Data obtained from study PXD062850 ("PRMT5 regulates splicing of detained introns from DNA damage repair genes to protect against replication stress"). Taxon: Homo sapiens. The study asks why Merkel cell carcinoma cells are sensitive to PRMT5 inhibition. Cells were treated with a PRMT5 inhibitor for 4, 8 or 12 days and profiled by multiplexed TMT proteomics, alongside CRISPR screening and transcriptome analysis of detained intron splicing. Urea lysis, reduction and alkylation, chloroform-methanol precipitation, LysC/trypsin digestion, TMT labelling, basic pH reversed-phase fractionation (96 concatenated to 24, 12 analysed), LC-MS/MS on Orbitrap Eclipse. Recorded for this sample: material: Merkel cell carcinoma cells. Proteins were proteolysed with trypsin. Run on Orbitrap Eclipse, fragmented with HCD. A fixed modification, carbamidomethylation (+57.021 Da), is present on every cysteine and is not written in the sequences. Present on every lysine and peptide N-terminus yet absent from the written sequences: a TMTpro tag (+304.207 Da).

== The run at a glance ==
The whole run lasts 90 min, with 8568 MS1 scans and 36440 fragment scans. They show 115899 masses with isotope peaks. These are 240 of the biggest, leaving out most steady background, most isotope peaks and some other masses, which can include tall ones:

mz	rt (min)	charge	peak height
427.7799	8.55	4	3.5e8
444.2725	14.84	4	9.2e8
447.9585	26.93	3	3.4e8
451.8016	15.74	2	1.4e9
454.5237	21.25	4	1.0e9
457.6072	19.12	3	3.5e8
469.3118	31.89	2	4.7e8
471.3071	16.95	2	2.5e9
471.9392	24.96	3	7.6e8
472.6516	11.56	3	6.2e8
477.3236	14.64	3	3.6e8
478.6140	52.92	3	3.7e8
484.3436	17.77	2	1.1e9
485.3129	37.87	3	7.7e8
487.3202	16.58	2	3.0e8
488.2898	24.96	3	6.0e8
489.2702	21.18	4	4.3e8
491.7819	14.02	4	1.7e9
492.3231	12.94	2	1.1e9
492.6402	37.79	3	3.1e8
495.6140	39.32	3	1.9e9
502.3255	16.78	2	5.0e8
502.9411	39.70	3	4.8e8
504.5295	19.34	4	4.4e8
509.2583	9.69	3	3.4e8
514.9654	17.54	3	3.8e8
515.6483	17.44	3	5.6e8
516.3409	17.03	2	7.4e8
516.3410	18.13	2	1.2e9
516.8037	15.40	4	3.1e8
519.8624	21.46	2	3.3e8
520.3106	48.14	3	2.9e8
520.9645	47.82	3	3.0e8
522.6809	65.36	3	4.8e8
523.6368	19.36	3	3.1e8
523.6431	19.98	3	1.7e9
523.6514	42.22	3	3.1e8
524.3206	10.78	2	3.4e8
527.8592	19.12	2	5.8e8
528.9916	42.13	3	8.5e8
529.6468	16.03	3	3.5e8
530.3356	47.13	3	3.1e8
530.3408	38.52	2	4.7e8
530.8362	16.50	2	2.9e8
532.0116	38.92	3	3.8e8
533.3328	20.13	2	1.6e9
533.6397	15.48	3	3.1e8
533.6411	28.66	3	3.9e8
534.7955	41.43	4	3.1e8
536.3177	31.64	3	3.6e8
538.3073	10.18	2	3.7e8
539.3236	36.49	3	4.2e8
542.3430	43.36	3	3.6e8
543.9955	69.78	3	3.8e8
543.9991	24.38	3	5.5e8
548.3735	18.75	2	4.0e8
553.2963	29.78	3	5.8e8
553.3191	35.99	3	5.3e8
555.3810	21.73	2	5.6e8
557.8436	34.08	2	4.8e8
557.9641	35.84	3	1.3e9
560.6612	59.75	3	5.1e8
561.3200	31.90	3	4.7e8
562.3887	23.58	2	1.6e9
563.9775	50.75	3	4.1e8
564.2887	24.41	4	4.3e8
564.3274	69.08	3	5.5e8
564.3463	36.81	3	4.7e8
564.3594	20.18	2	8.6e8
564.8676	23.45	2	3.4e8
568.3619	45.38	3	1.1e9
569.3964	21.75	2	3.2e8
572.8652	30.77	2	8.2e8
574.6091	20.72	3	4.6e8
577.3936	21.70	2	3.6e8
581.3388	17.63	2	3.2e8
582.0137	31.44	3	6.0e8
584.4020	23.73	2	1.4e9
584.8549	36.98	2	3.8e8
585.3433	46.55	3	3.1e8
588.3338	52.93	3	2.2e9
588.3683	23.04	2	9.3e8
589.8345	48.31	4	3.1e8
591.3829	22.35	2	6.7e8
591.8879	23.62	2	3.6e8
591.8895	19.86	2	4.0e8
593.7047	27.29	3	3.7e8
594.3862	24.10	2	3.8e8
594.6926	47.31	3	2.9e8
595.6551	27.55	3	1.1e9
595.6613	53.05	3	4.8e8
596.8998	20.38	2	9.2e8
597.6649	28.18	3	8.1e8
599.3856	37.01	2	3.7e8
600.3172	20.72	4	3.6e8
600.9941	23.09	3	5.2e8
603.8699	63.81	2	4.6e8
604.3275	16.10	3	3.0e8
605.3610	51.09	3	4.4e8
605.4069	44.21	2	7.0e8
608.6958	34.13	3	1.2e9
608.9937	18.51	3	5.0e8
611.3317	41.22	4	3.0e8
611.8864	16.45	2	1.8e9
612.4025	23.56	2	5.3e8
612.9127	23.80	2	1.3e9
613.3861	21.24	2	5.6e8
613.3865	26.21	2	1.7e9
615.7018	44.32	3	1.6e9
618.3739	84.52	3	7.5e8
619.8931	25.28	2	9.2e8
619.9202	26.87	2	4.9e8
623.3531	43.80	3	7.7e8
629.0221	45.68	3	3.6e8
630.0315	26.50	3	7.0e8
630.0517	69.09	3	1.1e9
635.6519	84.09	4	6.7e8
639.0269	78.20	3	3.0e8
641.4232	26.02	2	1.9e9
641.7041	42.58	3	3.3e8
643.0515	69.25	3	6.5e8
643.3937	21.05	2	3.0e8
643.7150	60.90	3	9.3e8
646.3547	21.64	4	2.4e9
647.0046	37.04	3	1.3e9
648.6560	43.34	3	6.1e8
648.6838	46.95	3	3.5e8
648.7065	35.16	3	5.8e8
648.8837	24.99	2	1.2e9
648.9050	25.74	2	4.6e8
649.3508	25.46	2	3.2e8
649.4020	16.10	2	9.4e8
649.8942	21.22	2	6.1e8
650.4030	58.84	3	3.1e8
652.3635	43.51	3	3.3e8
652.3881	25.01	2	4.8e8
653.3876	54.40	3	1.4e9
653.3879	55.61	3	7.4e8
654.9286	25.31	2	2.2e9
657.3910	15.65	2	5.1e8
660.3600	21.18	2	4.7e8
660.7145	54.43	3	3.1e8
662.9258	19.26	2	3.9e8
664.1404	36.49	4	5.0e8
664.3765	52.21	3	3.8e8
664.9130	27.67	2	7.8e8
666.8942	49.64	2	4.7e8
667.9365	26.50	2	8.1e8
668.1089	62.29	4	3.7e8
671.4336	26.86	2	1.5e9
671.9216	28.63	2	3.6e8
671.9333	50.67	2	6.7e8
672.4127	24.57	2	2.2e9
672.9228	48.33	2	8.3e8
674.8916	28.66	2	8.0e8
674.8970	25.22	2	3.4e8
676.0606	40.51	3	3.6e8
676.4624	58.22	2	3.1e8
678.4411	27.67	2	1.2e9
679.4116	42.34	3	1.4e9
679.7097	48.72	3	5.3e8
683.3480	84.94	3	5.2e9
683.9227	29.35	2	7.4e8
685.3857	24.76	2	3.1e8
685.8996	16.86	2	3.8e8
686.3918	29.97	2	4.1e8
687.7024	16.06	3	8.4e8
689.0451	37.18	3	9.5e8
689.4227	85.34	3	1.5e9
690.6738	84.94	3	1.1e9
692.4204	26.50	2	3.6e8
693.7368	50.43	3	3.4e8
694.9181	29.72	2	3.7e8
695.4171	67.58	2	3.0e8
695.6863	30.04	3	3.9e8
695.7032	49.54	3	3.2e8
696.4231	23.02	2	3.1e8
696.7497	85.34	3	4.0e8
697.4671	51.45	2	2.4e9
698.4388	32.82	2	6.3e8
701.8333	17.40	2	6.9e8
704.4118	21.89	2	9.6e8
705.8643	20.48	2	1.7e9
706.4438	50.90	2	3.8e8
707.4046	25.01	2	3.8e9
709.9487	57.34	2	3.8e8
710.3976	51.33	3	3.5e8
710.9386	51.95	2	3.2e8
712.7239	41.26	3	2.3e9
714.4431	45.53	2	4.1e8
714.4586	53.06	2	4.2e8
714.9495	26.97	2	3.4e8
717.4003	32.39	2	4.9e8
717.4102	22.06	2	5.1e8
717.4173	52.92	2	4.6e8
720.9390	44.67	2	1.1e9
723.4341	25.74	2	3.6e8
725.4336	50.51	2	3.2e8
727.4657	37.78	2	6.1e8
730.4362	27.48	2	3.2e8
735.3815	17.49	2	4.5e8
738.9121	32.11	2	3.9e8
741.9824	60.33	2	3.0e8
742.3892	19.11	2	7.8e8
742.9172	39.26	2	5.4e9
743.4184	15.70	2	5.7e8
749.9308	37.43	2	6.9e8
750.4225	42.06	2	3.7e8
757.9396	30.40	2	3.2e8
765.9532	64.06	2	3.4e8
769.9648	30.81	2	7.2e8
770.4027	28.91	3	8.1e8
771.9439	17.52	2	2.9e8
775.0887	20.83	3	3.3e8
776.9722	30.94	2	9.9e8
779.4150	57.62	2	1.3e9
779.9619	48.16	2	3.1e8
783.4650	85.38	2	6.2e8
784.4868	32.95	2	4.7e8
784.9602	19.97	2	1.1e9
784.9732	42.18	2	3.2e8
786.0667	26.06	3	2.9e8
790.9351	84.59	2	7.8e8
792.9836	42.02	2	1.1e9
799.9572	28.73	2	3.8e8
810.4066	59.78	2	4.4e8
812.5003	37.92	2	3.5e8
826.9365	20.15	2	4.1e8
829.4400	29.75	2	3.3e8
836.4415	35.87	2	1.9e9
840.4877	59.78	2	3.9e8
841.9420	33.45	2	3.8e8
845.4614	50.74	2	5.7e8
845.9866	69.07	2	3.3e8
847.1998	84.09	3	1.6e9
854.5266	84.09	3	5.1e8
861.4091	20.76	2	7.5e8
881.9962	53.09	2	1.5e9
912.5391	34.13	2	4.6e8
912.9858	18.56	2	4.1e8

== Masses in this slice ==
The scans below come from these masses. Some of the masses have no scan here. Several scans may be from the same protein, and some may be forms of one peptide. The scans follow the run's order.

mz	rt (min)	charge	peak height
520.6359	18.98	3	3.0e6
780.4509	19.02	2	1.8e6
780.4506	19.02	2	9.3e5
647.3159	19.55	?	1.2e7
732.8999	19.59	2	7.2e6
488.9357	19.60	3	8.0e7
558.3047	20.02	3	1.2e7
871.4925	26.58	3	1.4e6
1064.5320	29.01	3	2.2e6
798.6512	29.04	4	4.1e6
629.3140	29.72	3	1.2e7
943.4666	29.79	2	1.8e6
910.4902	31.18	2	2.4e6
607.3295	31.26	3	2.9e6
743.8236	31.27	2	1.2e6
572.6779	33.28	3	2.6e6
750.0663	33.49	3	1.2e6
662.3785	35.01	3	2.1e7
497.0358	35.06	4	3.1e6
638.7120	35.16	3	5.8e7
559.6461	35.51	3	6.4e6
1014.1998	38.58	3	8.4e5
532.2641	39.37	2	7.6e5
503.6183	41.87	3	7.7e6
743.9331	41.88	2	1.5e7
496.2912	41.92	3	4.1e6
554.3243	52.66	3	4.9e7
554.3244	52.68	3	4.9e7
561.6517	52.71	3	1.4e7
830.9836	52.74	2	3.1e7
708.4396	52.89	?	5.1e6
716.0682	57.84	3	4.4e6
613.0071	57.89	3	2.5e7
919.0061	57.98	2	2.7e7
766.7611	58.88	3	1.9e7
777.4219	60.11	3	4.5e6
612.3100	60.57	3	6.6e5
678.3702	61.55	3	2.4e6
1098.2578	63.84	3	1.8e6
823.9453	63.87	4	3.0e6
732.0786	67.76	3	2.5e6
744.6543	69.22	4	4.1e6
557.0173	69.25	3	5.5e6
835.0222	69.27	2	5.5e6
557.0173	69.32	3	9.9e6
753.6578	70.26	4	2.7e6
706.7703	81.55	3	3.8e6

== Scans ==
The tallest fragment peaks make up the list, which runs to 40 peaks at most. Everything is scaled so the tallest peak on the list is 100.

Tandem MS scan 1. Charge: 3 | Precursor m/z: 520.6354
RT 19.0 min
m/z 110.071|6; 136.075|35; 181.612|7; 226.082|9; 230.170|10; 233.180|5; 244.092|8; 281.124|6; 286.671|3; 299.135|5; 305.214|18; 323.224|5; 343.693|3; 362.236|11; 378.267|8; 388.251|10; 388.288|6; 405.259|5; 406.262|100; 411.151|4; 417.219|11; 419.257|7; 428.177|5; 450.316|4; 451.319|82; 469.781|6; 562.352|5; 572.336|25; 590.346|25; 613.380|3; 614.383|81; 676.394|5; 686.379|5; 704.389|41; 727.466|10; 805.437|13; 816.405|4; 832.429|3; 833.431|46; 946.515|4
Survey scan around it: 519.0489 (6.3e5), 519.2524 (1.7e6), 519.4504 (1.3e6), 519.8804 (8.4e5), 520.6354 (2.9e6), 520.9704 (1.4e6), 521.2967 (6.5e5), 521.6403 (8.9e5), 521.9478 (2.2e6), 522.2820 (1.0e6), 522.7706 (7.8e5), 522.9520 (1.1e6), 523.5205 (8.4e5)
Peak labels: {"136.075": "immonium Y", "226.082": "int. NE-H2O", "244.092": "int. NE", "281.124": "int. PSN-H2O", "299.135": "int. PSN", "305.214": "whole tag", "378.267": "a1", "406.262": "b1", "428.177": "int. PSNE", "451.319": "y1", "562.352": "a3", "572.336": "b3-H2O", "590.346": "b3", "614.383": "y2", "676.394": "a4", "686.379": "b4-H2O", "704.389": "b4", "727.466": "y3", "805.437": "a5", "816.405": "b5-NH3", "833.431": "b5", "946.515": "b6"}
Call: TPSNELYK
Confidence: strong
Alternative assignments: NGDILEYK - very weak
The evidence is split between these peptides.

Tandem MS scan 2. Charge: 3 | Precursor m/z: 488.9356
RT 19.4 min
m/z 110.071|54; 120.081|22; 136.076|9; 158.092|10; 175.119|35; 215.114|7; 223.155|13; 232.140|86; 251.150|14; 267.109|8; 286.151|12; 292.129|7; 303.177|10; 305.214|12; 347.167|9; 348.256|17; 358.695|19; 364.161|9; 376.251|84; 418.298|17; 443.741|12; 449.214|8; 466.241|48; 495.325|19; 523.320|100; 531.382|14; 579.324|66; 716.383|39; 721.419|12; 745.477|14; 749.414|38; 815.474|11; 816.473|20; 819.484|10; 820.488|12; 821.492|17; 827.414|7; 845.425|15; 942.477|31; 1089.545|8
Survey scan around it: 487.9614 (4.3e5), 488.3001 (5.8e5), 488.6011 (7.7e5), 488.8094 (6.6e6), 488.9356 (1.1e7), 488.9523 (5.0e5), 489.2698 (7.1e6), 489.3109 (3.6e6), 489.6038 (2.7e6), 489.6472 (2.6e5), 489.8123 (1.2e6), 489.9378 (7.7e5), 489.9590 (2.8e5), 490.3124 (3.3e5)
Peak labels: {"110.071": "immonium H", "120.081": "immonium F", "136.076": "immonium Y", "158.092": "y1-NH3", "175.119": "y1", "223.155": "int. HL-CO", "251.150": "int. HL", "267.109": "int. EH", "286.151": "y2-NH3", "292.129": "int. YQ", "303.177": "y2", "305.214": "whole tag", "348.256": "a1", "358.695": "y5++", "364.161": "int. PEH", "376.251": "b1", "443.741": "b5++", "449.214": "y3-NH3", "466.241": "y3", "495.325": "a2", "523.320": "b2", "579.324": "y4", "716.383": "y5", "721.419": "a4", "749.414": "b4", "827.414": "y6-H2O", "845.425": "y6", "942.477": "y7", "1089.545": "y8"}
Call: AFPEHLYQR
Confidence: very strong

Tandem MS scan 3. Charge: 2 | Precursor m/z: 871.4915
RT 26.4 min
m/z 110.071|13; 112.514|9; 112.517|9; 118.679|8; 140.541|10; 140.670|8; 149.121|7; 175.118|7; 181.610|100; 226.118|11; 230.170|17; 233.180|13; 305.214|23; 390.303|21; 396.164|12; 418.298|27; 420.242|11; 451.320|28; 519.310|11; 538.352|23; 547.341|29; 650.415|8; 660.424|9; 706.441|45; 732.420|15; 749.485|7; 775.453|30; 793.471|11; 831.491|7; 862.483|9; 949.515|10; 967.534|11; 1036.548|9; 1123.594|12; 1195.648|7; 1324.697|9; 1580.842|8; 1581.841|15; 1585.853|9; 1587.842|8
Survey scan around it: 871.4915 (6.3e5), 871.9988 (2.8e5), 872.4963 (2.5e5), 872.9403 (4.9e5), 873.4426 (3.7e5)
Peak labels: {"305.214": "whole tag", "390.303": "a1", "418.298": "b1", "451.320": "y1", "538.352": "y2", "547.341": "b2", "660.424": "b3", "706.441": "y4", "775.453": "b4", "793.471": "y5", "862.483": "b5", "949.515": "b6", "967.534": "y7", "1036.548": "b7", "1195.648": "y9", "1324.697": "y10"}
Call: IELDSSSPASK
Confidence: very strong

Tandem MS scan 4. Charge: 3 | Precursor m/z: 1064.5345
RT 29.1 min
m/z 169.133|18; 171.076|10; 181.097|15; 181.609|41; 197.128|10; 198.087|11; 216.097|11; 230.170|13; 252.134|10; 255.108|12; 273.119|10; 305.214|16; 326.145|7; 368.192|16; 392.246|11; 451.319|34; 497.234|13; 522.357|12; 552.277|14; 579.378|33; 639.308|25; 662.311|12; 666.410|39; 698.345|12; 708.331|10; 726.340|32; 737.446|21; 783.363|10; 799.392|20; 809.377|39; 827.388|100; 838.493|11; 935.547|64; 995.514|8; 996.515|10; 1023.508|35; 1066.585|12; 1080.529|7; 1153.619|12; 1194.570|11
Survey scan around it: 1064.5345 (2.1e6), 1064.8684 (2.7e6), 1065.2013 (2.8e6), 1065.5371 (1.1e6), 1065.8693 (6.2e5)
Peak labels: {"169.133": "int. PV-CO", "197.128": "int. PV", "198.087": "int. NT-H2O", "216.097": "int. NT", "255.108": "int. GNT-H2O", "273.119": "int. GNT", "305.214": "whole tag", "368.192": "int. PVGN", "392.246": "b1", "451.319": "y1", "497.234": "int. PVGNE", "522.357": "y2", "552.277": "b2", "579.378": "y3", "639.308": "b3", "666.410": "y4", "698.345": "a4", "708.331": "b4-H2O", "726.340": "b4", "737.446": "y5", "799.392": "a5", "809.377": "b5-H2O", "827.388": "b5", "838.493": "y6", "935.547": "y7", "995.514": "a7", "996.515": "a7 isotope", "1023.508": "b7", "1066.585": "y8", "1080.529": "b8", "1153.619": "y9", "1194.570": "b9"}
Call: SCSSTPVGNESTAAGNTISMPTASGAK
Confidence: very strong

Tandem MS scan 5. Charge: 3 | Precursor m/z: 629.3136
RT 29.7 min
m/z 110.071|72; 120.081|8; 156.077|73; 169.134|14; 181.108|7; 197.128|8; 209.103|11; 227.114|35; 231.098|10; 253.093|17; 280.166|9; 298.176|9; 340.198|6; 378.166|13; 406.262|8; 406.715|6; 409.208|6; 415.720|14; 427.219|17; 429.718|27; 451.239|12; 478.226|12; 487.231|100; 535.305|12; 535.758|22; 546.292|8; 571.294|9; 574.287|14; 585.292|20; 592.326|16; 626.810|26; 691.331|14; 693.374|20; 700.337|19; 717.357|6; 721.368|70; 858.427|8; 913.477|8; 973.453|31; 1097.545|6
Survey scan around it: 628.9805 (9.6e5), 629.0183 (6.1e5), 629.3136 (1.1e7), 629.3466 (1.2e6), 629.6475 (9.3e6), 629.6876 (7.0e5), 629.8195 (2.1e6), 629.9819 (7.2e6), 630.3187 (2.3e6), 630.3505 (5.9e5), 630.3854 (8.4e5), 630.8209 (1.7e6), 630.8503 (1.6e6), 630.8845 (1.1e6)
Peak labels: {"110.071": "immonium H", "120.081": "immonium F", "156.077": "y1", "169.134": "int. PV-CO", "197.128": "int. PV", "209.103": "y2-H2O", "227.114": "y2", "231.098": "int. TE", "253.093": "int. HD", "280.166": "int. PVT-H2O", "298.176": "int. PVT", "340.198": "y3", "378.166": "int. TEF", "406.262": "b1", "427.219": "int. PVTE", "429.718": "b5++", "478.226": "b6-H2O++", "487.231": "b6++", "535.305": "b2", "535.758": "b7++", "574.287": "int. PVTEF", "585.292": "b8++", "592.326": "b3", "626.810": "b9-H2O++", "691.331": "b10-H2O++", "693.374": "a4", "700.337": "b10++", "717.357": "y6", "721.368": "b4", "858.427": "b5", "913.477": "y8", "973.453": "b6"}
Call: TEGEHDPVTEFIAH
Confidence: very strong

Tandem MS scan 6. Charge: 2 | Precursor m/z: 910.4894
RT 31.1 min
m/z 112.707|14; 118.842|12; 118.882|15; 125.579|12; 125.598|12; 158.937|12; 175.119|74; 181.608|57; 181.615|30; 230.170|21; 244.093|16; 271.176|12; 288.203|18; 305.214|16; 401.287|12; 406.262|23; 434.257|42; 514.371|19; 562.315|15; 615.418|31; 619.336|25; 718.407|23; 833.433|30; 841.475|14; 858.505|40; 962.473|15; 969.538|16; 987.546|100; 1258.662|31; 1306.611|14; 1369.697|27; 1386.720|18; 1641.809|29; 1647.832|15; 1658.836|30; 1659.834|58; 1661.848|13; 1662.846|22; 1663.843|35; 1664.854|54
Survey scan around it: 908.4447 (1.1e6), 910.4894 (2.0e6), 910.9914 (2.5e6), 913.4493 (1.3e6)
Peak labels: {"175.119": "y1", "244.093": "int. EN", "271.176": "y2-NH3", "288.203": "y2", "305.214": "whole tag", "401.287": "y3", "406.262": "a1", "434.257": "b1", "514.371": "y4", "562.315": "b2", "615.418": "y5", "619.336": "b3", "718.407": "b4", "833.433": "b5", "841.475": "y7-NH3", "858.505": "y7", "962.473": "b6", "969.538": "y8-H2O", "987.546": "y8", "1258.662": "y11", "1306.611": "b9", "1369.697": "y12-NH3", "1386.720": "y12"}
Call: EQGVDENETLLLR
Confidence: very strong

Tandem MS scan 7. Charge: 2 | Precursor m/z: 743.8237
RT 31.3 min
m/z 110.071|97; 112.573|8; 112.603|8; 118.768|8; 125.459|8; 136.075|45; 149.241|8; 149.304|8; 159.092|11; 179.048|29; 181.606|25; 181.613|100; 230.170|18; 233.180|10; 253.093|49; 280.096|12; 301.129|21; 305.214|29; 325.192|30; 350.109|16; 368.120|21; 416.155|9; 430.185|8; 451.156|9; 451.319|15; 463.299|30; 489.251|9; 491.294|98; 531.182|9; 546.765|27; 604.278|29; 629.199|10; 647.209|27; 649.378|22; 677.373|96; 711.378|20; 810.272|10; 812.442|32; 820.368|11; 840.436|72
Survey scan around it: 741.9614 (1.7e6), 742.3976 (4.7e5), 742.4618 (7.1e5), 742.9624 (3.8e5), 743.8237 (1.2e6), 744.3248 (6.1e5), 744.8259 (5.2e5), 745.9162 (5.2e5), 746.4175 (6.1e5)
Peak labels: {"110.071": "immonium H", "136.075": "immonium Y", "159.092": "immonium W", "179.048": "y1", "253.093": "int. HD", "280.096": "y2", "301.129": "int. YH", "305.214": "whole tag", "368.120": "int. HDD", "416.155": "int. YHD", "463.299": "a1", "489.251": "b4++", "491.294": "b1", "531.182": "int. YHDD", "546.765": "b5++", "604.278": "b6++", "629.199": "y5-H2O", "647.209": "y5", "649.378": "a2", "677.373": "b2", "810.272": "y6", "812.442": "a3", "840.436": "b3"}
Call: WWYHDDTC
Confidence: very strong

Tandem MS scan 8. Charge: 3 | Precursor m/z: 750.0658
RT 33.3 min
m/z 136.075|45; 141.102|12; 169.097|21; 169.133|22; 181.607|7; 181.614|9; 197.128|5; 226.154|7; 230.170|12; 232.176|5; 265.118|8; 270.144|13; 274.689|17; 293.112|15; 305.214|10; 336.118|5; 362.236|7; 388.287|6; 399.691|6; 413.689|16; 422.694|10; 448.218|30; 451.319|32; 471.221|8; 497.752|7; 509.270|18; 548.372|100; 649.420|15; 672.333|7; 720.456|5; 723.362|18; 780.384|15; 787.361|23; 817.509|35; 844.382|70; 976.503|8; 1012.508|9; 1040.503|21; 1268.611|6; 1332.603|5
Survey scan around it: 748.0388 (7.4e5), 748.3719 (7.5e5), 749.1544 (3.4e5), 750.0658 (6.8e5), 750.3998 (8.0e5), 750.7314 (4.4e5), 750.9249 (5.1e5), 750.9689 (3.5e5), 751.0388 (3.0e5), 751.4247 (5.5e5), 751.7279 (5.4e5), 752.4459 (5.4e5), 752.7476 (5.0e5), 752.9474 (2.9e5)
Peak labels: {"136.075": "immonium Y", "141.102": "int. PA-CO", "169.097": "int. PA", "169.133": "int. PV-CO", "197.128": "int. PV", "265.118": "int. YE-CO", "270.144": "int. PAT", "274.689": "y2++", "293.112": "int. YE", "305.214": "whole tag", "336.118": "int. YDG", "362.236": "b1", "451.319": "y1", "509.270": "b2", "548.372": "y2", "649.420": "y3", "672.333": "b3", "720.456": "y4", "723.362": "b4-CH4SO", "780.384": "b5-CH4SO", "787.361": "b4", "817.509": "y5", "844.382": "b5", "976.503": "b7-CH4SO", "1012.508": "a7", "1040.503": "b7", "1268.611": "b9-CH4SO", "1332.603": "b9"}
Call: GM(+15.99)YDGPVYEVPATPK
Confidence: very strong

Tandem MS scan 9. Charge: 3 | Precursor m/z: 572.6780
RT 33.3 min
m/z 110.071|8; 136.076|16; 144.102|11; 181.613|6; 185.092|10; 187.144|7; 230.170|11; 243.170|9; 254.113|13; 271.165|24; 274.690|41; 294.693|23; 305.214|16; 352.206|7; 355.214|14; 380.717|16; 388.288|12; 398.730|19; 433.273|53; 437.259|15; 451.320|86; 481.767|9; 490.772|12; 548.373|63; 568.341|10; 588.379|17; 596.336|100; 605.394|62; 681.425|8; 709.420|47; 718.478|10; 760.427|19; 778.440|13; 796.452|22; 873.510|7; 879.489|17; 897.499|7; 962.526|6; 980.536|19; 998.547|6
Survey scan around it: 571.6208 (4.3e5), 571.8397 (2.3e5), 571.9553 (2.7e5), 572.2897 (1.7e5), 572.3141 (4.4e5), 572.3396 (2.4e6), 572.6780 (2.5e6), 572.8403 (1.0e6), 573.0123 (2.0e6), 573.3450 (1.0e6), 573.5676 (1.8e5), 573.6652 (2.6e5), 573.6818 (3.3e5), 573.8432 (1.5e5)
Peak labels: {"136.076": "immonium Y", "274.690": "y2++", "305.214": "whole tag", "433.273": "b1", "451.320": "y1", "548.373": "y2", "568.341": "a2", "596.336": "b2", "605.394": "y3", "681.425": "a3", "709.420": "b3", "718.478": "y4", "778.440": "b4-H2O", "796.452": "b4", "879.489": "b5-H2O", "897.499": "b5", "980.536": "b6-H2O", "998.547": "b6"}
Call: QYLSTTLGPK
Confidence: very strong

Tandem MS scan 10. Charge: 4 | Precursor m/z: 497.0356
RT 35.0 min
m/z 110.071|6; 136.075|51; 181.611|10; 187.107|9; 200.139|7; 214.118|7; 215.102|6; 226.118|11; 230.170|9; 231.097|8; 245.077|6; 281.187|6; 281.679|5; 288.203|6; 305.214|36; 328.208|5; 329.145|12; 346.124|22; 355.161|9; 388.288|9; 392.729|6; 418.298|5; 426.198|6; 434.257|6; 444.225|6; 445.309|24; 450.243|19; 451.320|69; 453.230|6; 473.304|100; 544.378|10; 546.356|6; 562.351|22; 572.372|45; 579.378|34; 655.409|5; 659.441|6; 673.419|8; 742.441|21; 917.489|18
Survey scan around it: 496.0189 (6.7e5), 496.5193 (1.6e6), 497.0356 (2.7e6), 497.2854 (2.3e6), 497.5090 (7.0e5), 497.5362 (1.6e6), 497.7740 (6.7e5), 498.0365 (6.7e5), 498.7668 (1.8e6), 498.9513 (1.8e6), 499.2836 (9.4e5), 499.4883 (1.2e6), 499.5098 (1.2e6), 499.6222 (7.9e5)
Peak labels: {"136.075": "immonium Y", "187.107": "int. DV-CO", "214.118": "int. VN", "215.102": "int. DV", "231.097": "int. TE", "245.077": "int. ED", "281.679": "y2-NH3++", "305.214": "whole tag", "329.145": "int. DVN", "346.124": "int. TED", "445.309": "a2", "451.320": "y1", "473.304": "b2", "544.378": "a3", "562.351": "y2-NH3", "572.372": "b3", "579.378": "y2", "655.409": "b4-H2O", "673.419": "b4", "742.441": "y3", "917.489": "b6"}
Call: PAVTEDVNIYQK
Confidence: very strong

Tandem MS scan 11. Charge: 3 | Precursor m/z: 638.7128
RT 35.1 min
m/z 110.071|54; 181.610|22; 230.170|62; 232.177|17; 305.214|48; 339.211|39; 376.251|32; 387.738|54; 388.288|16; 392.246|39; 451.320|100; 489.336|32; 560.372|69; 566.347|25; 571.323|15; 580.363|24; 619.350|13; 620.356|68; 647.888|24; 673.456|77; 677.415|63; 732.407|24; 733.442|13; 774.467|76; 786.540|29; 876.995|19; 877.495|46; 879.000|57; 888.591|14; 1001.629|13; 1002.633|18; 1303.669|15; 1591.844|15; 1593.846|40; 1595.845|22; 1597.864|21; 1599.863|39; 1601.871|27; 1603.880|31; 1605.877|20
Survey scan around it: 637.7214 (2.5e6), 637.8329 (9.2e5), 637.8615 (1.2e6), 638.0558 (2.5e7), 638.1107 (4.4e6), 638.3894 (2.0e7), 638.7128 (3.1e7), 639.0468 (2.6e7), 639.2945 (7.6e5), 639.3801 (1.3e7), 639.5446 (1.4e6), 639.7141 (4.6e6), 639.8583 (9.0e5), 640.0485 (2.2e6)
Peak labels: {"110.071": "immonium H", "305.214": "whole tag", "392.246": "b1", "451.320": "y1", "580.363": "y2", "732.407": "b10++", "733.442": "b4"}
Call: SIIDHLLTHEK
Confidence: moderate
Alternative assignments: SIDIHLLTHEK - very weak
These differ by one swap of neighbours.

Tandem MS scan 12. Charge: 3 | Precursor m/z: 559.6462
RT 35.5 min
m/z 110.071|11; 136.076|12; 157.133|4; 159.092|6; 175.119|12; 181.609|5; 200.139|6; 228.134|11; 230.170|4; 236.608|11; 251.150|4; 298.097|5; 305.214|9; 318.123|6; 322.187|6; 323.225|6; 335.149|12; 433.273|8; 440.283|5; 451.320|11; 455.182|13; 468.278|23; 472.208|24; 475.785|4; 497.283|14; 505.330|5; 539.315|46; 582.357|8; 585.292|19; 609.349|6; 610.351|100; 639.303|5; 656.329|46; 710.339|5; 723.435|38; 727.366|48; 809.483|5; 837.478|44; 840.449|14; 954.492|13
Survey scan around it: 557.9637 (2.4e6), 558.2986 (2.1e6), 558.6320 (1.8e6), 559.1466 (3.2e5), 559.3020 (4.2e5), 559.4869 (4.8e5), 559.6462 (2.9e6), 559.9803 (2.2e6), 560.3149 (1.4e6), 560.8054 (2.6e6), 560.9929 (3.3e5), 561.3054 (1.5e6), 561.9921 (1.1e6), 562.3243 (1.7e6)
Peak labels: {"110.071": "immonium H", "136.076": "immonium Y", "175.119": "y1", "200.139": "int. LN-CO", "228.134": "int. LN", "236.608": "y3++", "251.150": "int. LH", "298.097": "int. HC", "305.214": "whole tag", "318.123": "y2-NH3", "322.187": "int. ALH", "335.149": "y2", "440.283": "a1", "455.182": "y3-NH3", "468.278": "b1", "472.208": "y3", "539.315": "b2", "582.357": "a3", "585.292": "y4", "610.351": "b3", "639.303": "y5-NH3", "656.329": "y5", "710.339": "y6-NH3", "723.435": "b4", "727.366": "y6", "809.483": "a5", "837.478": "b5", "840.449": "y7", "954.492": "y8"}
Call: YAALNLAALHCR
Confidence: very strong

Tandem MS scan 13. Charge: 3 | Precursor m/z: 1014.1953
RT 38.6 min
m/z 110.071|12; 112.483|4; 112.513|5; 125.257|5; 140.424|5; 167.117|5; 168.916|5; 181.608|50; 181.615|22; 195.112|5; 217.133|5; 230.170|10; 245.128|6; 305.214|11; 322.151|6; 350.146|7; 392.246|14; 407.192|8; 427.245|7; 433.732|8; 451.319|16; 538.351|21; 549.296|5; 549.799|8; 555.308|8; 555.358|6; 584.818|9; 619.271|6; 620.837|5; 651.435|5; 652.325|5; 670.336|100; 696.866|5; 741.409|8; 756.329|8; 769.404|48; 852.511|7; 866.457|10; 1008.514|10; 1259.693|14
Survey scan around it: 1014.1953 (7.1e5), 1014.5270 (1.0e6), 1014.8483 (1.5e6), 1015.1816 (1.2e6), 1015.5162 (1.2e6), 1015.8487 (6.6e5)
Peak labels: {"110.071": "immonium H", "305.214": "whole tag", "427.245": "b6-H2O++", "451.319": "y1", "538.351": "y2", "549.296": "b8++", "549.799": "b8++ isotope", "555.358": "b2", "584.818": "b9++", "651.435": "y3"}
Call: LHAGSTPEAATSSMLPTSEDTLSK picked at isotope +1
Confidence: strong

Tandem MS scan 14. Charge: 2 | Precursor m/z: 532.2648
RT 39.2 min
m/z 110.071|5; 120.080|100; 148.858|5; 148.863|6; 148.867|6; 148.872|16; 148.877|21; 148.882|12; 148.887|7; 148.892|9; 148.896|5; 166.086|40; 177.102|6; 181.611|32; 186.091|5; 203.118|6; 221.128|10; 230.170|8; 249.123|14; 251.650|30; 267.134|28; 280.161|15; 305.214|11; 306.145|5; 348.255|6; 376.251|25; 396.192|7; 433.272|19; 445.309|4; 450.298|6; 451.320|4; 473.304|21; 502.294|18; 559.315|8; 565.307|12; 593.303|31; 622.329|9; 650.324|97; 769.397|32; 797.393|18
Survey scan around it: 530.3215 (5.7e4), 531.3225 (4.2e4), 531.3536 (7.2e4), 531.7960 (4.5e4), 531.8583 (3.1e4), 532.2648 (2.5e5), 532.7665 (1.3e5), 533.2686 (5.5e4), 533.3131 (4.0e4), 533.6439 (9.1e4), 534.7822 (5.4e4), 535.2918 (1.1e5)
Peak labels: {"120.080": "immonium F", "166.086": "y1", "249.123": "y2-H2O", "267.134": "y2", "305.214": "whole tag", "306.145": "int. GFT", "348.255": "a1", "376.251": "b1", "396.192": "y3-H2O", "433.272": "b2", "565.307": "a3", "593.303": "b3", "622.329": "a4", "650.324": "b4", "769.397": "a5", "797.393": "b5"}
Call: AGCGFTF
Confidence: very strong

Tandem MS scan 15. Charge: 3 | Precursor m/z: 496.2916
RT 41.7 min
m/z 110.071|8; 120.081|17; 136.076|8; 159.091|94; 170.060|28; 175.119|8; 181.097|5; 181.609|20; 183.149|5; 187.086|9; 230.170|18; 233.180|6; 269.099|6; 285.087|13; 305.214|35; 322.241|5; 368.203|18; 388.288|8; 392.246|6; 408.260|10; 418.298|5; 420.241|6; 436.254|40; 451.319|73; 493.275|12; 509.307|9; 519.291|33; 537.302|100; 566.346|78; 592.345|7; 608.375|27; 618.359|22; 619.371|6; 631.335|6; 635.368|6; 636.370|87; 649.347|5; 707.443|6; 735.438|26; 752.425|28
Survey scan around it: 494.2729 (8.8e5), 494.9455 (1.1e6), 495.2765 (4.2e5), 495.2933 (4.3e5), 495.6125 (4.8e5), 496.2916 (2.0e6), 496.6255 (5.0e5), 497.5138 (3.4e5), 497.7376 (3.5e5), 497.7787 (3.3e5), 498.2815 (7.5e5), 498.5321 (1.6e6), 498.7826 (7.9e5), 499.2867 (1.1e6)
Peak labels: {"159.091": "immonium W", "305.214": "whole tag", "368.203": "y3-NH3++", "408.260": "a1", "436.254": "b1", "451.319": "y1", "509.307": "a2", "519.291": "b2-H2O", "537.302": "b2", "566.346": "y2", "608.375": "a3", "618.359": "b3-H2O", "636.370": "b3", "707.443": "a4", "735.438": "b4", "752.425": "y3"}
Call: MTVVWDK
Confidence: very strong

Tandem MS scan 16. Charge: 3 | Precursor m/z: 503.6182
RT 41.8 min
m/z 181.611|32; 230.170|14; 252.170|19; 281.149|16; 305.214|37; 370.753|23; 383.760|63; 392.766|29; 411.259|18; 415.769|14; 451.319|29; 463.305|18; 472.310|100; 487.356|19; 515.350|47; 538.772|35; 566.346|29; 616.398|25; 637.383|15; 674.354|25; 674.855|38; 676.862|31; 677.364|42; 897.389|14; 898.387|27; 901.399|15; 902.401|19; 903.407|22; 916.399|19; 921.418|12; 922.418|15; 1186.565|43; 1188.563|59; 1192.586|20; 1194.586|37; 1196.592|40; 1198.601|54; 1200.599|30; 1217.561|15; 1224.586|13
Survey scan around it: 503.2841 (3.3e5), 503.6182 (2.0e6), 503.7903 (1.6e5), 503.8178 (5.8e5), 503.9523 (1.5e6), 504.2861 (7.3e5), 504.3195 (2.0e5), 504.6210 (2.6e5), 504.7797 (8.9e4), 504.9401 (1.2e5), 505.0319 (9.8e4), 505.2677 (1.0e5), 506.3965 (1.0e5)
Peak labels: none made
Call: unidentified

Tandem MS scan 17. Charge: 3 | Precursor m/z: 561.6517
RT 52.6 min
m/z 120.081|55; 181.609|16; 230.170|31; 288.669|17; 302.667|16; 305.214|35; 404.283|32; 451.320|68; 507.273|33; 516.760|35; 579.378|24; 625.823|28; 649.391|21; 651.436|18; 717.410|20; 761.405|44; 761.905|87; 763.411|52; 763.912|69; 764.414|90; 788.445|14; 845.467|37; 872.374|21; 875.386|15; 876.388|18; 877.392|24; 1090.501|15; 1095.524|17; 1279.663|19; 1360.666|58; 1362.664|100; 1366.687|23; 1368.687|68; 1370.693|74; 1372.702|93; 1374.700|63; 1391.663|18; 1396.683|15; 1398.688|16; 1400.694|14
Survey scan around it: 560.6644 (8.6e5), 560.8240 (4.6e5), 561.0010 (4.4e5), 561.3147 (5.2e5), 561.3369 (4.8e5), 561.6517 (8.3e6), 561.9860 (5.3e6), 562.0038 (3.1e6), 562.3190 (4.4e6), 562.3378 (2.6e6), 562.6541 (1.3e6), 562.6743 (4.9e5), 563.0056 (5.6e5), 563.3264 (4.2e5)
Peak labels: {"120.081": "immonium F", "305.214": "whole tag", "404.283": "b1", "451.320": "y1", "651.436": "y3", "788.445": "y4", "1279.663": "y8"}
Call: VIACFDSLK and a sodium ion in place of a proton (+21.982 Da), position not fixed by the fragments
Confidence: weak

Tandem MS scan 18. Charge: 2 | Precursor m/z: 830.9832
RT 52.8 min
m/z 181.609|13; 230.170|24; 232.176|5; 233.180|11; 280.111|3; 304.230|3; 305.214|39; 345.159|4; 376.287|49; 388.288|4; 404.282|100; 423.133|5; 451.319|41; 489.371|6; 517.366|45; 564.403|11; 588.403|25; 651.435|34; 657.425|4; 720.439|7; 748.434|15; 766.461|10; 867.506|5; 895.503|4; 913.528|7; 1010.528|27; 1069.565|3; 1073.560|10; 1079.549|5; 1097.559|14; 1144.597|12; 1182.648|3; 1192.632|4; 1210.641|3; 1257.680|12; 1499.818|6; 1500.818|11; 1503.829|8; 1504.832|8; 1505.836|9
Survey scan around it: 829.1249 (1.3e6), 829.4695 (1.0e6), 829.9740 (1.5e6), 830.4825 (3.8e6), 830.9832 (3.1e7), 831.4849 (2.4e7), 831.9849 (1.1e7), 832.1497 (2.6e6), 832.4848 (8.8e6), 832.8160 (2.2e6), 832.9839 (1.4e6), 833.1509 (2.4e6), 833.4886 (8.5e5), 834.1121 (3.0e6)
Peak labels: {"305.214": "whole tag", "345.159": "int. IAC", "376.287": "a1", "404.282": "b1", "423.133": "int. CFD", "451.319": "y1", "489.371": "a2", "517.366": "b2", "564.403": "y2", "588.403": "b3", "651.435": "y3", "720.439": "a4", "748.434": "b4", "766.461": "y4", "867.506": "a5", "895.503": "b5", "913.528": "y5", "1010.528": "b6", "1069.565": "a7", "1073.560": "y6", "1079.549": "b7-H2O", "1097.559": "b7", "1144.597": "y7", "1182.648": "a8", "1192.632": "b8-H2O", "1210.641": "b8", "1257.680": "y8"}
Call: VIACFDSLK
Confidence: very strong

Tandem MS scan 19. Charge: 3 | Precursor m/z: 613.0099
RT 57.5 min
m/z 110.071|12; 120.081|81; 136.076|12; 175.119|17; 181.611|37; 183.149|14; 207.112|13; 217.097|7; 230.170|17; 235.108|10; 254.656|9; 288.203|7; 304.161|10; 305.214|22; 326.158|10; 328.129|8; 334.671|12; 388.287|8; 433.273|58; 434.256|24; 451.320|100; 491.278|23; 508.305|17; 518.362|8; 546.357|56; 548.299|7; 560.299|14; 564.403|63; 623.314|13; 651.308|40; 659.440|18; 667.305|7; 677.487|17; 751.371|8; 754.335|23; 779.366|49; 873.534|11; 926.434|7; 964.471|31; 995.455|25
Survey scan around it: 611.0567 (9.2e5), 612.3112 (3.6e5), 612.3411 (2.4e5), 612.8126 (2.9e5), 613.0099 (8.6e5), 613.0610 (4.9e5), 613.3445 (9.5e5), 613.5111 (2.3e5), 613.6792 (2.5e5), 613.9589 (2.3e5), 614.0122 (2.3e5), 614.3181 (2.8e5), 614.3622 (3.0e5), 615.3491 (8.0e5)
Peak labels: {"120.081": "immonium F", "207.112": "int. FS-CO", "217.097": "int. FS-H2O", "235.108": "int. FS", "305.214": "whole tag", "434.256": "b1", "451.320": "y1", "491.278": "b2", "564.403": "y2", "623.314": "a3", "651.308": "b3", "677.487": "y3", "751.371": "a4", "779.366": "b4", "926.434": "b5", "995.455": "b6-H2O"}
Call: EGCQFSFLLK
Confidence: very strong

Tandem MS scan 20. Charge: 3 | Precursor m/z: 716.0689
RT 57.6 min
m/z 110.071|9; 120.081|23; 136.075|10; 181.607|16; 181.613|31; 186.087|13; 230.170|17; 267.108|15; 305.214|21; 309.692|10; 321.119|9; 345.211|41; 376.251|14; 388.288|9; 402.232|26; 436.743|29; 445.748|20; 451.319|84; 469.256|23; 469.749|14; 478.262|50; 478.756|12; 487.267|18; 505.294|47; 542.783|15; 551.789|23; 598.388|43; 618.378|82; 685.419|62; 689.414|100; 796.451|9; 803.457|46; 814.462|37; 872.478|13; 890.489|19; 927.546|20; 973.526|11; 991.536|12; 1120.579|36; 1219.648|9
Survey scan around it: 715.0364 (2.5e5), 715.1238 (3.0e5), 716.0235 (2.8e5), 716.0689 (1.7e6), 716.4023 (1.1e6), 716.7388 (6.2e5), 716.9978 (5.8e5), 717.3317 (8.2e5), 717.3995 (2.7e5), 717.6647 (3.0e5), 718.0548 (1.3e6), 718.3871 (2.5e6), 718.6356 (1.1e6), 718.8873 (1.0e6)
Peak labels: {"120.081": "immonium F", "186.087": "int. AN", "305.214": "whole tag", "376.251": "b1", "451.319": "y1", "505.294": "b2", "598.388": "y2", "618.378": "b3", "685.419": "y3", "689.414": "b4", "796.451": "y4-H2O", "803.457": "b5", "814.462": "y4", "872.478": "b6-H2O", "890.489": "b6", "927.546": "y5", "973.526": "b7-H2O", "991.536": "b7", "1120.579": "b8", "1219.648": "b9"}
Call: AELANSTEVLESFK
Confidence: very strong

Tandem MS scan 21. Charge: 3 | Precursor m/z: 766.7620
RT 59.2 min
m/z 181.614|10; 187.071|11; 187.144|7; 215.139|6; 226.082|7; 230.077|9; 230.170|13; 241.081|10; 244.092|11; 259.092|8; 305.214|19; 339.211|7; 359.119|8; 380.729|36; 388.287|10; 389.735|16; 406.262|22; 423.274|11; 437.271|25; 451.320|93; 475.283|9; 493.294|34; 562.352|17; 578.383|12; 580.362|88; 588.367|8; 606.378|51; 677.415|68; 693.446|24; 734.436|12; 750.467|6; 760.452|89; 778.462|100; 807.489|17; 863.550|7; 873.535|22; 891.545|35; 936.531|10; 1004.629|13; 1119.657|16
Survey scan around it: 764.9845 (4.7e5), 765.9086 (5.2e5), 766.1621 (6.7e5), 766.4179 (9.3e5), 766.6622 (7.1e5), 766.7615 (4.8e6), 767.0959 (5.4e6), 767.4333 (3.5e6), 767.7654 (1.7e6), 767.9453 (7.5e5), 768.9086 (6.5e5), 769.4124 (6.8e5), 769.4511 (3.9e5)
Peak labels: {"187.071": "int. GE", "187.144": "int. TI-CO", "215.139": "int. TI", "226.082": "int. EN-H2O", "230.077": "int. DGG", "241.081": "int. EE-H2O", "244.092": "int. EN", "259.092": "int. EE", "305.214": "whole tag", "359.119": "int. DGGE", "406.262": "b1", "451.320": "y1", "475.283": "b2-H2O", "493.294": "b2", "562.352": "y2-H2O", "578.383": "a3", "580.362": "y2", "588.367": "b3-H2O", "606.378": "b3", "677.415": "b4", "693.446": "y3", "750.467": "a5", "760.452": "b5-H2O", "778.462": "b5", "807.489": "y4", "863.550": "a6", "873.535": "b6-H2O", "891.545": "b6", "936.531": "y5", "1004.629": "b7", "1119.657": "b8"}
Call: TSLATILDGGEENLEK
Confidence: very strong

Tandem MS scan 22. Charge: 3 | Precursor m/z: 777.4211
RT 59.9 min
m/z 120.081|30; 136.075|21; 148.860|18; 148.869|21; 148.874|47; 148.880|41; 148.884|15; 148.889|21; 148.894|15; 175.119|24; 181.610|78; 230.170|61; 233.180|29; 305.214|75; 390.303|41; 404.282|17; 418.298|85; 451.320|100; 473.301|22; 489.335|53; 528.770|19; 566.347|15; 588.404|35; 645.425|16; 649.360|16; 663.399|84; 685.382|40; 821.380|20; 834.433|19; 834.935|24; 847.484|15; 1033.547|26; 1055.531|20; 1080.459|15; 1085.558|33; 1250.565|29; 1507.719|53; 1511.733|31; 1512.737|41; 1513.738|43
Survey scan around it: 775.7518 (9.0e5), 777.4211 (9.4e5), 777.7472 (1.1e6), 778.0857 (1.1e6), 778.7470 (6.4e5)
Peak labels: {"305.214": "whole tag", "390.303": "a1", "418.298": "b1", "451.320": "y1", "489.335": "b2", "566.347": "y2", "588.404": "b3", "645.425": "b4", "649.360": "y8++", "663.399": "y3", "847.484": "b6", "1033.547": "b8"}
Call: IAVGSDADVVIWDPDK + a sodium ion in place of a proton (+21.982 Da) (site open)
Confidence: strong

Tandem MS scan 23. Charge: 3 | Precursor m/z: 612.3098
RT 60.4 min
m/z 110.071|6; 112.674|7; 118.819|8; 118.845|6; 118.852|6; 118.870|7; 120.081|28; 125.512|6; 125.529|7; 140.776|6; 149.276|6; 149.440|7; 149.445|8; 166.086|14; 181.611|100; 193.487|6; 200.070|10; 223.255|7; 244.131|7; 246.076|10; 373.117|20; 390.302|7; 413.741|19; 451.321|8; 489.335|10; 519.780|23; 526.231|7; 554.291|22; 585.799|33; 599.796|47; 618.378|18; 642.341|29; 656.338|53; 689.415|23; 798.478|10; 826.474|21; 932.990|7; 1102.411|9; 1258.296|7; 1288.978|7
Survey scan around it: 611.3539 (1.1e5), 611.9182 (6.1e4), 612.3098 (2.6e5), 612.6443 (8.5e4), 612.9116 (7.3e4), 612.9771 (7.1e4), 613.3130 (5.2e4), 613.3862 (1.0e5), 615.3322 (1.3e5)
Peak labels: {"110.071": "immonium H", "120.081": "immonium F", "166.086": "y1", "373.117": "int. PDC", "390.302": "a1", "413.741": "b5++", "489.335": "b2", "519.780": "b7++", "599.796": "b8++", "618.378": "b3", "656.338": "b9++", "689.415": "b4", "798.478": "a5", "826.474": "b5"}
Call: LAEAHPDCLMLNF
Confidence: very strong

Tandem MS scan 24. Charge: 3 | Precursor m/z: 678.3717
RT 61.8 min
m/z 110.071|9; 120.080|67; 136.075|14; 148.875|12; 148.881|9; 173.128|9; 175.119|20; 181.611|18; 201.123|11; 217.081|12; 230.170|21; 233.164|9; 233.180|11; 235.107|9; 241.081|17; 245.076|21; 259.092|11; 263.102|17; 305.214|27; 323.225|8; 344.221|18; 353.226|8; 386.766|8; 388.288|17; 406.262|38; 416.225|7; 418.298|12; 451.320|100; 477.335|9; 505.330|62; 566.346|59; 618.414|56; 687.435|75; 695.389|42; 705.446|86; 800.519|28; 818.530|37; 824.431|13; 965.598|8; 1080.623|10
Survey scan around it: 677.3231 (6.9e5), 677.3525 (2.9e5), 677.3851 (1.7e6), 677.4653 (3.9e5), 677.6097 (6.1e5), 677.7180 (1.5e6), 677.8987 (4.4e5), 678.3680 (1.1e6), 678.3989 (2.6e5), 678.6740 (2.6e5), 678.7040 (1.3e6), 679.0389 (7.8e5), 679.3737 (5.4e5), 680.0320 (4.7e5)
Peak labels: {"120.080": "immonium F", "173.128": "int. LS-CO", "201.123": "int. LS", "217.081": "int. DE-CO", "235.107": "int. FD-CO", "241.081": "int. EE-H2O", "245.076": "int. DE", "259.092": "int. EE", "263.102": "int. FD", "305.214": "whole tag", "406.262": "b1", "451.320": "y1", "477.335": "a2", "505.330": "b2", "566.346": "y2", "618.414": "b3", "687.435": "b4-H2O", "695.389": "y3", "705.446": "b4", "800.519": "b5-H2O", "818.530": "b5", "824.431": "y4", "965.598": "b6", "1080.623": "b7"}
Call: TVLSLFDEEEDK
Confidence: very strong

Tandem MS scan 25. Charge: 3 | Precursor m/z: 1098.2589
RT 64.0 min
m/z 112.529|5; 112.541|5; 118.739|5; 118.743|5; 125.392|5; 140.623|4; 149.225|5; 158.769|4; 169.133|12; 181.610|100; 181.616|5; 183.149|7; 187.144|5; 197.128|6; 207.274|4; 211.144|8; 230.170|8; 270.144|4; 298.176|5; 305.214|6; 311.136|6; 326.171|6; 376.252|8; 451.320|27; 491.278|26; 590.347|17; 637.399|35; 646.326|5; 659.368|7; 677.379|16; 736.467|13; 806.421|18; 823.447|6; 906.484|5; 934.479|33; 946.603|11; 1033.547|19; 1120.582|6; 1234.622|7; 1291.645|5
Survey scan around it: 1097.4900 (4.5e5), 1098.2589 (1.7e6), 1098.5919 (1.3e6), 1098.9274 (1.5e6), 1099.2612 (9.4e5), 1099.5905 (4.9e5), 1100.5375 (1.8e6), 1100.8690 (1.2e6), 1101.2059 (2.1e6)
Peak labels: {"169.133": "int. PV-CO", "183.149": "int. PL-CO", "197.128": "int. PV", "211.144": "int. PL", "298.176": "int. SPL", "305.214": "whole tag", "326.171": "int. PVE", "376.252": "b1", "451.320": "y1", "491.278": "b2", "590.347": "b3", "637.399": "y2", "659.368": "b4-H2O", "677.379": "b4", "736.467": "y3", "806.421": "b5", "906.484": "a6", "934.479": "b6", "946.603": "y5", "1033.547": "b7", "1120.582": "b8", "1234.622": "b9", "1291.645": "b10"}
Call: ADVSEQVSNGPVESVTLENSPLVWK
Confidence: very strong

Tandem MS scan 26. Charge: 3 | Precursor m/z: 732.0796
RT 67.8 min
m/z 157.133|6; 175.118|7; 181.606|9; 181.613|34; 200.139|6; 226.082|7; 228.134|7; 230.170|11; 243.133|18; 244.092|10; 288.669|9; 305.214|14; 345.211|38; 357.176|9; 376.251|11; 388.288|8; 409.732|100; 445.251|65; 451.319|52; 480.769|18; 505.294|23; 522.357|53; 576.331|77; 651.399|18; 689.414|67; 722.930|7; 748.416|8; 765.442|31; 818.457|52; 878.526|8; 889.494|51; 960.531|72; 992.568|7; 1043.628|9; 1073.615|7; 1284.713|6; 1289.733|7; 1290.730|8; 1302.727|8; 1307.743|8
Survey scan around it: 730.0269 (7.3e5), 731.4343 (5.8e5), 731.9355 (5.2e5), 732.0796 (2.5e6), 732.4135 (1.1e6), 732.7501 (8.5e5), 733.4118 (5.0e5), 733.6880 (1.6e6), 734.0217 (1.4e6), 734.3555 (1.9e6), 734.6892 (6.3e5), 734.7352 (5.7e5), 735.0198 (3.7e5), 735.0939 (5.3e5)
Peak labels: {"200.139": "int. NL-CO", "226.082": "int. EN-H2O", "228.134": "int. NL", "243.133": "int. LE", "244.092": "int. EN", "305.214": "whole tag", "357.176": "int. IEN", "376.251": "b1", "451.319": "y1", "505.294": "b2", "522.357": "y2", "576.331": "b3", "651.399": "y3", "689.414": "b4", "748.416": "y4-NH3", "765.442": "y4", "818.457": "b5", "878.526": "y5", "889.494": "b6", "960.531": "b7", "992.568": "y6", "1073.615": "b8"}
Call: AEALEAAIENLNEAK
Confidence: very strong

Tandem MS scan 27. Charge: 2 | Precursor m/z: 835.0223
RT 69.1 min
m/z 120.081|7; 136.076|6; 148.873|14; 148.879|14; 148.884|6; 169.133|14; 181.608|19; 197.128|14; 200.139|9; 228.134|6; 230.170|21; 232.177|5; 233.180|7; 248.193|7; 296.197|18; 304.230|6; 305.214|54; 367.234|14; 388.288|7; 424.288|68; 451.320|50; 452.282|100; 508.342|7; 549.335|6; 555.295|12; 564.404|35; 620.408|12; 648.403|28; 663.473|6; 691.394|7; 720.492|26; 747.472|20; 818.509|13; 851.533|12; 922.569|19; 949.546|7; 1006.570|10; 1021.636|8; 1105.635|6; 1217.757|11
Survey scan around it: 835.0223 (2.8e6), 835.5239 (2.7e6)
Peak labels: {"120.081": "immonium F", "169.133": "int. PV-CO", "197.128": "int. PV", "296.197": "int. PVV", "305.214": "whole tag", "367.234": "int. PVVA", "424.288": "a1", "451.320": "y1", "452.282": "b1", "549.335": "b2", "555.295": "int. PVVAMG", "564.404": "y2", "620.408": "a3", "648.403": "b3", "663.473": "y3", "720.492": "y4", "747.472": "b4", "818.509": "b5", "851.533": "y5", "922.569": "y6", "949.546": "b6", "1006.570": "b7", "1021.636": "y7", "1105.635": "b8", "1217.757": "y9"}
Call: FPVVAMGVLK
Confidence: very strong

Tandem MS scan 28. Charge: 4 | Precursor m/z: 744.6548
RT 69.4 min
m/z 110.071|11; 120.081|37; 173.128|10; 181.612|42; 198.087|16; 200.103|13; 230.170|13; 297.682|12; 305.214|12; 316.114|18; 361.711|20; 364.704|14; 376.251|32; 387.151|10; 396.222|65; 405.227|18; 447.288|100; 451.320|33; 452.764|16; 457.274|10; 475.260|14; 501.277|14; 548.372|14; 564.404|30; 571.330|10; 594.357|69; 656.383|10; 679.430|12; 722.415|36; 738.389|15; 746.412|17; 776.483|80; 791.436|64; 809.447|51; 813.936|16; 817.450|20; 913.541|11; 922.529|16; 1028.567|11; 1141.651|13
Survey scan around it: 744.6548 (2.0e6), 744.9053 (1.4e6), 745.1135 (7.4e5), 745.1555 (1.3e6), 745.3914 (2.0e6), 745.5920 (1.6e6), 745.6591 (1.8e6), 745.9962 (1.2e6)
Peak labels: {"110.071": "immonium H", "120.081": "immonium F", "200.103": "int. AQ", "305.214": "whole tag", "316.114": "int. ADE", "376.251": "b1", "387.151": "int. ADEA", "447.288": "b2", "451.320": "y1", "457.274": "y5++", "564.404": "y2", "571.330": "y7++", "594.357": "b3", "656.383": "y9++", "679.430": "y3", "722.415": "b4", "776.483": "y4", "791.436": "b5-H2O", "809.447": "b5", "813.936": "y12++", "913.541": "y5", "922.529": "b6", "1028.567": "y6", "1141.651": "y7"}
Call: AAFQSLLDAQADEAVLDHPDLK
Confidence: very strong

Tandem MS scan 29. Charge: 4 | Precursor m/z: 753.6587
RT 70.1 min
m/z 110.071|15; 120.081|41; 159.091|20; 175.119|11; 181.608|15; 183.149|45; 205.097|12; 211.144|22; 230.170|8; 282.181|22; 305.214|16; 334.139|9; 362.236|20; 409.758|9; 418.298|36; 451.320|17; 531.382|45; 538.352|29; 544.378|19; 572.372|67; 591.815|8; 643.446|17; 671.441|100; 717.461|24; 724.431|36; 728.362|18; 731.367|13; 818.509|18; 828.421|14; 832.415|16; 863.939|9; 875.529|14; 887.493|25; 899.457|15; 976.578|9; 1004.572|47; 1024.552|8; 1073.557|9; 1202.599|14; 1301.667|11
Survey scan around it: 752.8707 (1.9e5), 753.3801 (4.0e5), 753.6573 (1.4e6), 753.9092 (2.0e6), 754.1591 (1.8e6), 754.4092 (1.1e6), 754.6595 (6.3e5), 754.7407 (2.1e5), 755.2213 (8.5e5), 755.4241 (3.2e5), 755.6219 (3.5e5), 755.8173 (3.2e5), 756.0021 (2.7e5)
Peak labels: {"110.071": "immonium H", "120.081": "immonium F", "159.091": "immonium W", "183.149": "int. PL-CO", "205.097": "int. FG", "211.144": "int. PL", "282.181": "int. PIA", "305.214": "whole tag", "334.139": "int. FGE", "362.236": "b1", "451.320": "y1", "538.352": "y2", "544.378": "a3", "572.372": "b3", "591.815": "y7++", "643.446": "a4", "671.441": "b4", "724.431": "y3", "728.362": "y10++", "818.509": "b5", "828.421": "y12++", "863.939": "y13++", "875.529": "b6", "887.493": "y4", "899.457": "y14++", "976.578": "a7", "1004.572": "b7", "1024.552": "y5"}
Call: GPLVFGEPIAASLGTDGTHYWSK
Confidence: very strong

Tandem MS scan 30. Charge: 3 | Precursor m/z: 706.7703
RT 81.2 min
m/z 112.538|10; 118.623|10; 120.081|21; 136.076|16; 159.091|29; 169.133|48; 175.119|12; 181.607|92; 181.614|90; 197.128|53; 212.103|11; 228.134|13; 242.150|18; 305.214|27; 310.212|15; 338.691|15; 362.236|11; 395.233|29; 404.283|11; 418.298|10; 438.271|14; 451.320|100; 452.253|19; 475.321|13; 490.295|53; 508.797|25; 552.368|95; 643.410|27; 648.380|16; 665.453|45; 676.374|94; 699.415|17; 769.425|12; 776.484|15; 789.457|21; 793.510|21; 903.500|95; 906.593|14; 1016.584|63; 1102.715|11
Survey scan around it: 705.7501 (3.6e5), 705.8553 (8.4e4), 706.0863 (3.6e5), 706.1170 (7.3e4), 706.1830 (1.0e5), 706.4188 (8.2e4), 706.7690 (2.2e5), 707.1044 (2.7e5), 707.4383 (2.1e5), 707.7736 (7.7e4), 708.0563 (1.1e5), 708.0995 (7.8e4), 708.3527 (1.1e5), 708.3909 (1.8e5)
Peak labels: {"159.091": "immonium W", "169.133": "int. PV-CO", "197.128": "int. PV", "228.134": "int. IN", "242.150": "int. LQ", "305.214": "whole tag", "310.212": "int. LPV", "362.236": "b1", "438.271": "int. INLP", "451.320": "y1", "490.295": "b2", "552.368": "y2", "648.380": "a3", "665.453": "y3", "676.374": "b3", "776.484": "y4-NH3", "789.457": "b4", "793.510": "y4", "903.500": "b5", "906.593": "y5", "1016.584": "b6", "1102.715": "y7"}
Call: GQWINLPVLQLTK
Confidence: very strong

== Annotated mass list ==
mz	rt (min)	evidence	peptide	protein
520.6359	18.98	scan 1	TPSNELYK	-
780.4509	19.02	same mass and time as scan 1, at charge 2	TPSNELYK	-
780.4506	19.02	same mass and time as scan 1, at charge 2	TPSNELYK	-
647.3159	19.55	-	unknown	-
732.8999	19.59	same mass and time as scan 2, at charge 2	AFPEHLYQR	CRMP1
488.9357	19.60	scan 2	AFPEHLYQR	CRMP1
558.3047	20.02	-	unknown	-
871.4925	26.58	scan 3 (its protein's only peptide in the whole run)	IELDSSSPASK	CINP (rests on one peptide)
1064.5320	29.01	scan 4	SCSSTPVGNESTAAGNTISMPTASGAK	CASZ1
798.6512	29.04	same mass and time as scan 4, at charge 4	SCSSTPVGNESTAAGNTISMPTASGAK	CASZ1
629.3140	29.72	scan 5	TEGEHDPVTEFIAH	NELFCD
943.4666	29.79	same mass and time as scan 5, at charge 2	TEGEHDPVTEFIAH	NELFCD
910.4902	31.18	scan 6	EQGVDENETLLLR	TLN2
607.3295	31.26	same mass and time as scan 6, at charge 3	EQGVDENETLLLR	TLN2
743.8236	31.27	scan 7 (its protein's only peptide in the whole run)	WWYHDDTC	UBE2W (rests on one peptide)
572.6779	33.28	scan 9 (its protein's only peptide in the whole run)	QYLSTTLGPK	TFE3 (rests on one peptide)
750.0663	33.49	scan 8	GM(+15.99)YDGPVYEVPATPK	CRMP1
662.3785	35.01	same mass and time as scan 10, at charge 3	PAVTEDVNIYQK	CASZ1
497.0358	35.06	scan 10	PAVTEDVNIYQK	CASZ1
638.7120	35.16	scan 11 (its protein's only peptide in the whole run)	SIIDHLLTHEK (uncertain)	DOP1B, if the peptide is right (rests on one peptide)
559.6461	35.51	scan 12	YAALNLAALHCR	ANAPC5
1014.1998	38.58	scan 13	LHAGSTPEAATSSMLPTSEDTLSK picked at isotope +1	CASZ1
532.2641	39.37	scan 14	AGCGFTF	CASZ1
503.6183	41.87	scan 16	unknown	-
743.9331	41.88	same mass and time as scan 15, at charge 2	MTVVWDK	CRMP1
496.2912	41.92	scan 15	MTVVWDK	CRMP1
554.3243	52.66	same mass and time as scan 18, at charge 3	VIACFDSLK	MBNL2 (or a close relative)
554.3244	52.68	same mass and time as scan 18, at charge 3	VIACFDSLK	MBNL2 (or a close relative)
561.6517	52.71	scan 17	VIACFDSLK with a sodium ion in place of a proton (+21.982 Da) (unlocalised) (only a guess)	MBNL2 (or a close relative), if the peptide is right
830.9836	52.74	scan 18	VIACFDSLK	MBNL2 (or a close relative)
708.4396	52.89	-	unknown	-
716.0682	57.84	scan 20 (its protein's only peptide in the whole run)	AELANSTEVLESFK	INTS10 (rests on one peptide)
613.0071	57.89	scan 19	EGCQFSFLLK	CASZ1
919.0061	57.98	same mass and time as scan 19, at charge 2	EGCQFSFLLK	CASZ1
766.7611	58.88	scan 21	TSLATILDGGEENLEK	NELFCD
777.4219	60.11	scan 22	IAVGSDADVVIWDPDK with a sodium ion in place of a proton (+21.982 Da) (unlocalised)	CRMP1
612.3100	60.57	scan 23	LAEAHPDCLMLNF	NELFCD
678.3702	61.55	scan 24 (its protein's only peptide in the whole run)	TVLSLFDEEEDK	WASHC2A (or a close relative) (rests on one peptide)
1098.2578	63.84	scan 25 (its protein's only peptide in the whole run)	ADVSEQVSNGPVESVTLENSPLVWK	STRN4 (rests on one peptide)
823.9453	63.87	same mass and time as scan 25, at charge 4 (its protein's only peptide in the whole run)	ADVSEQVSNGPVESVTLENSPLVWK	STRN4 (rests on one peptide)
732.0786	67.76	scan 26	AEALEAAIENLNEAK	ANAPC5
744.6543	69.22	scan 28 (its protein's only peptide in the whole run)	AAFQSLLDAQADEAVLDHPDLK	COMMD3 (rests on one peptide)
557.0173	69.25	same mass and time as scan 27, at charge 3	FPVVAMGVLK	NELFCD
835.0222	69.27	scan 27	FPVVAMGVLK	NELFCD
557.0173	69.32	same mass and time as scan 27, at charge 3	FPVVAMGVLK	NELFCD
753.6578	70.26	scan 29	GPLVFGEPIAASLGTDGTHYWSK	CRMP1
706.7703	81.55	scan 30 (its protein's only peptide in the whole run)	GQWINLPVLQLTK	AAAS (rests on one peptide)

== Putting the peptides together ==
- Scans 2, 8, 15, 22 and 29: 5 peptides of Dihydropyrimidinase-related protein 1 (CRMP1, Q14194). These scans cover residues 271-293, 362-368, 401-416, 473-481 and 497-511 of its 572 residues.
- Scans 4, 10, 13, 14 and 19: 5 peptides of Zinc finger protein castor homolog 1 (CASZ1, Q86V15). These scans cover residues 209-232, 455-466, 673-679, 1305-1314 and 1374-1400 of its 1759 residues.
- Scans 5, 21, 23 and 27: 4 peptides of Negative elongation factor C/D (NELFCD, Q8IXH7). These scans cover residues 162-174, 207-222, 420-429 and 568-581 of its 590 residues.
- Scans 12 and 26: 2 peptides of Anaphase-promoting complex subunit 5 (ANAPC5, Q9UJX4). These scans cover residues 302-313 and 684-698 of its 755 residues.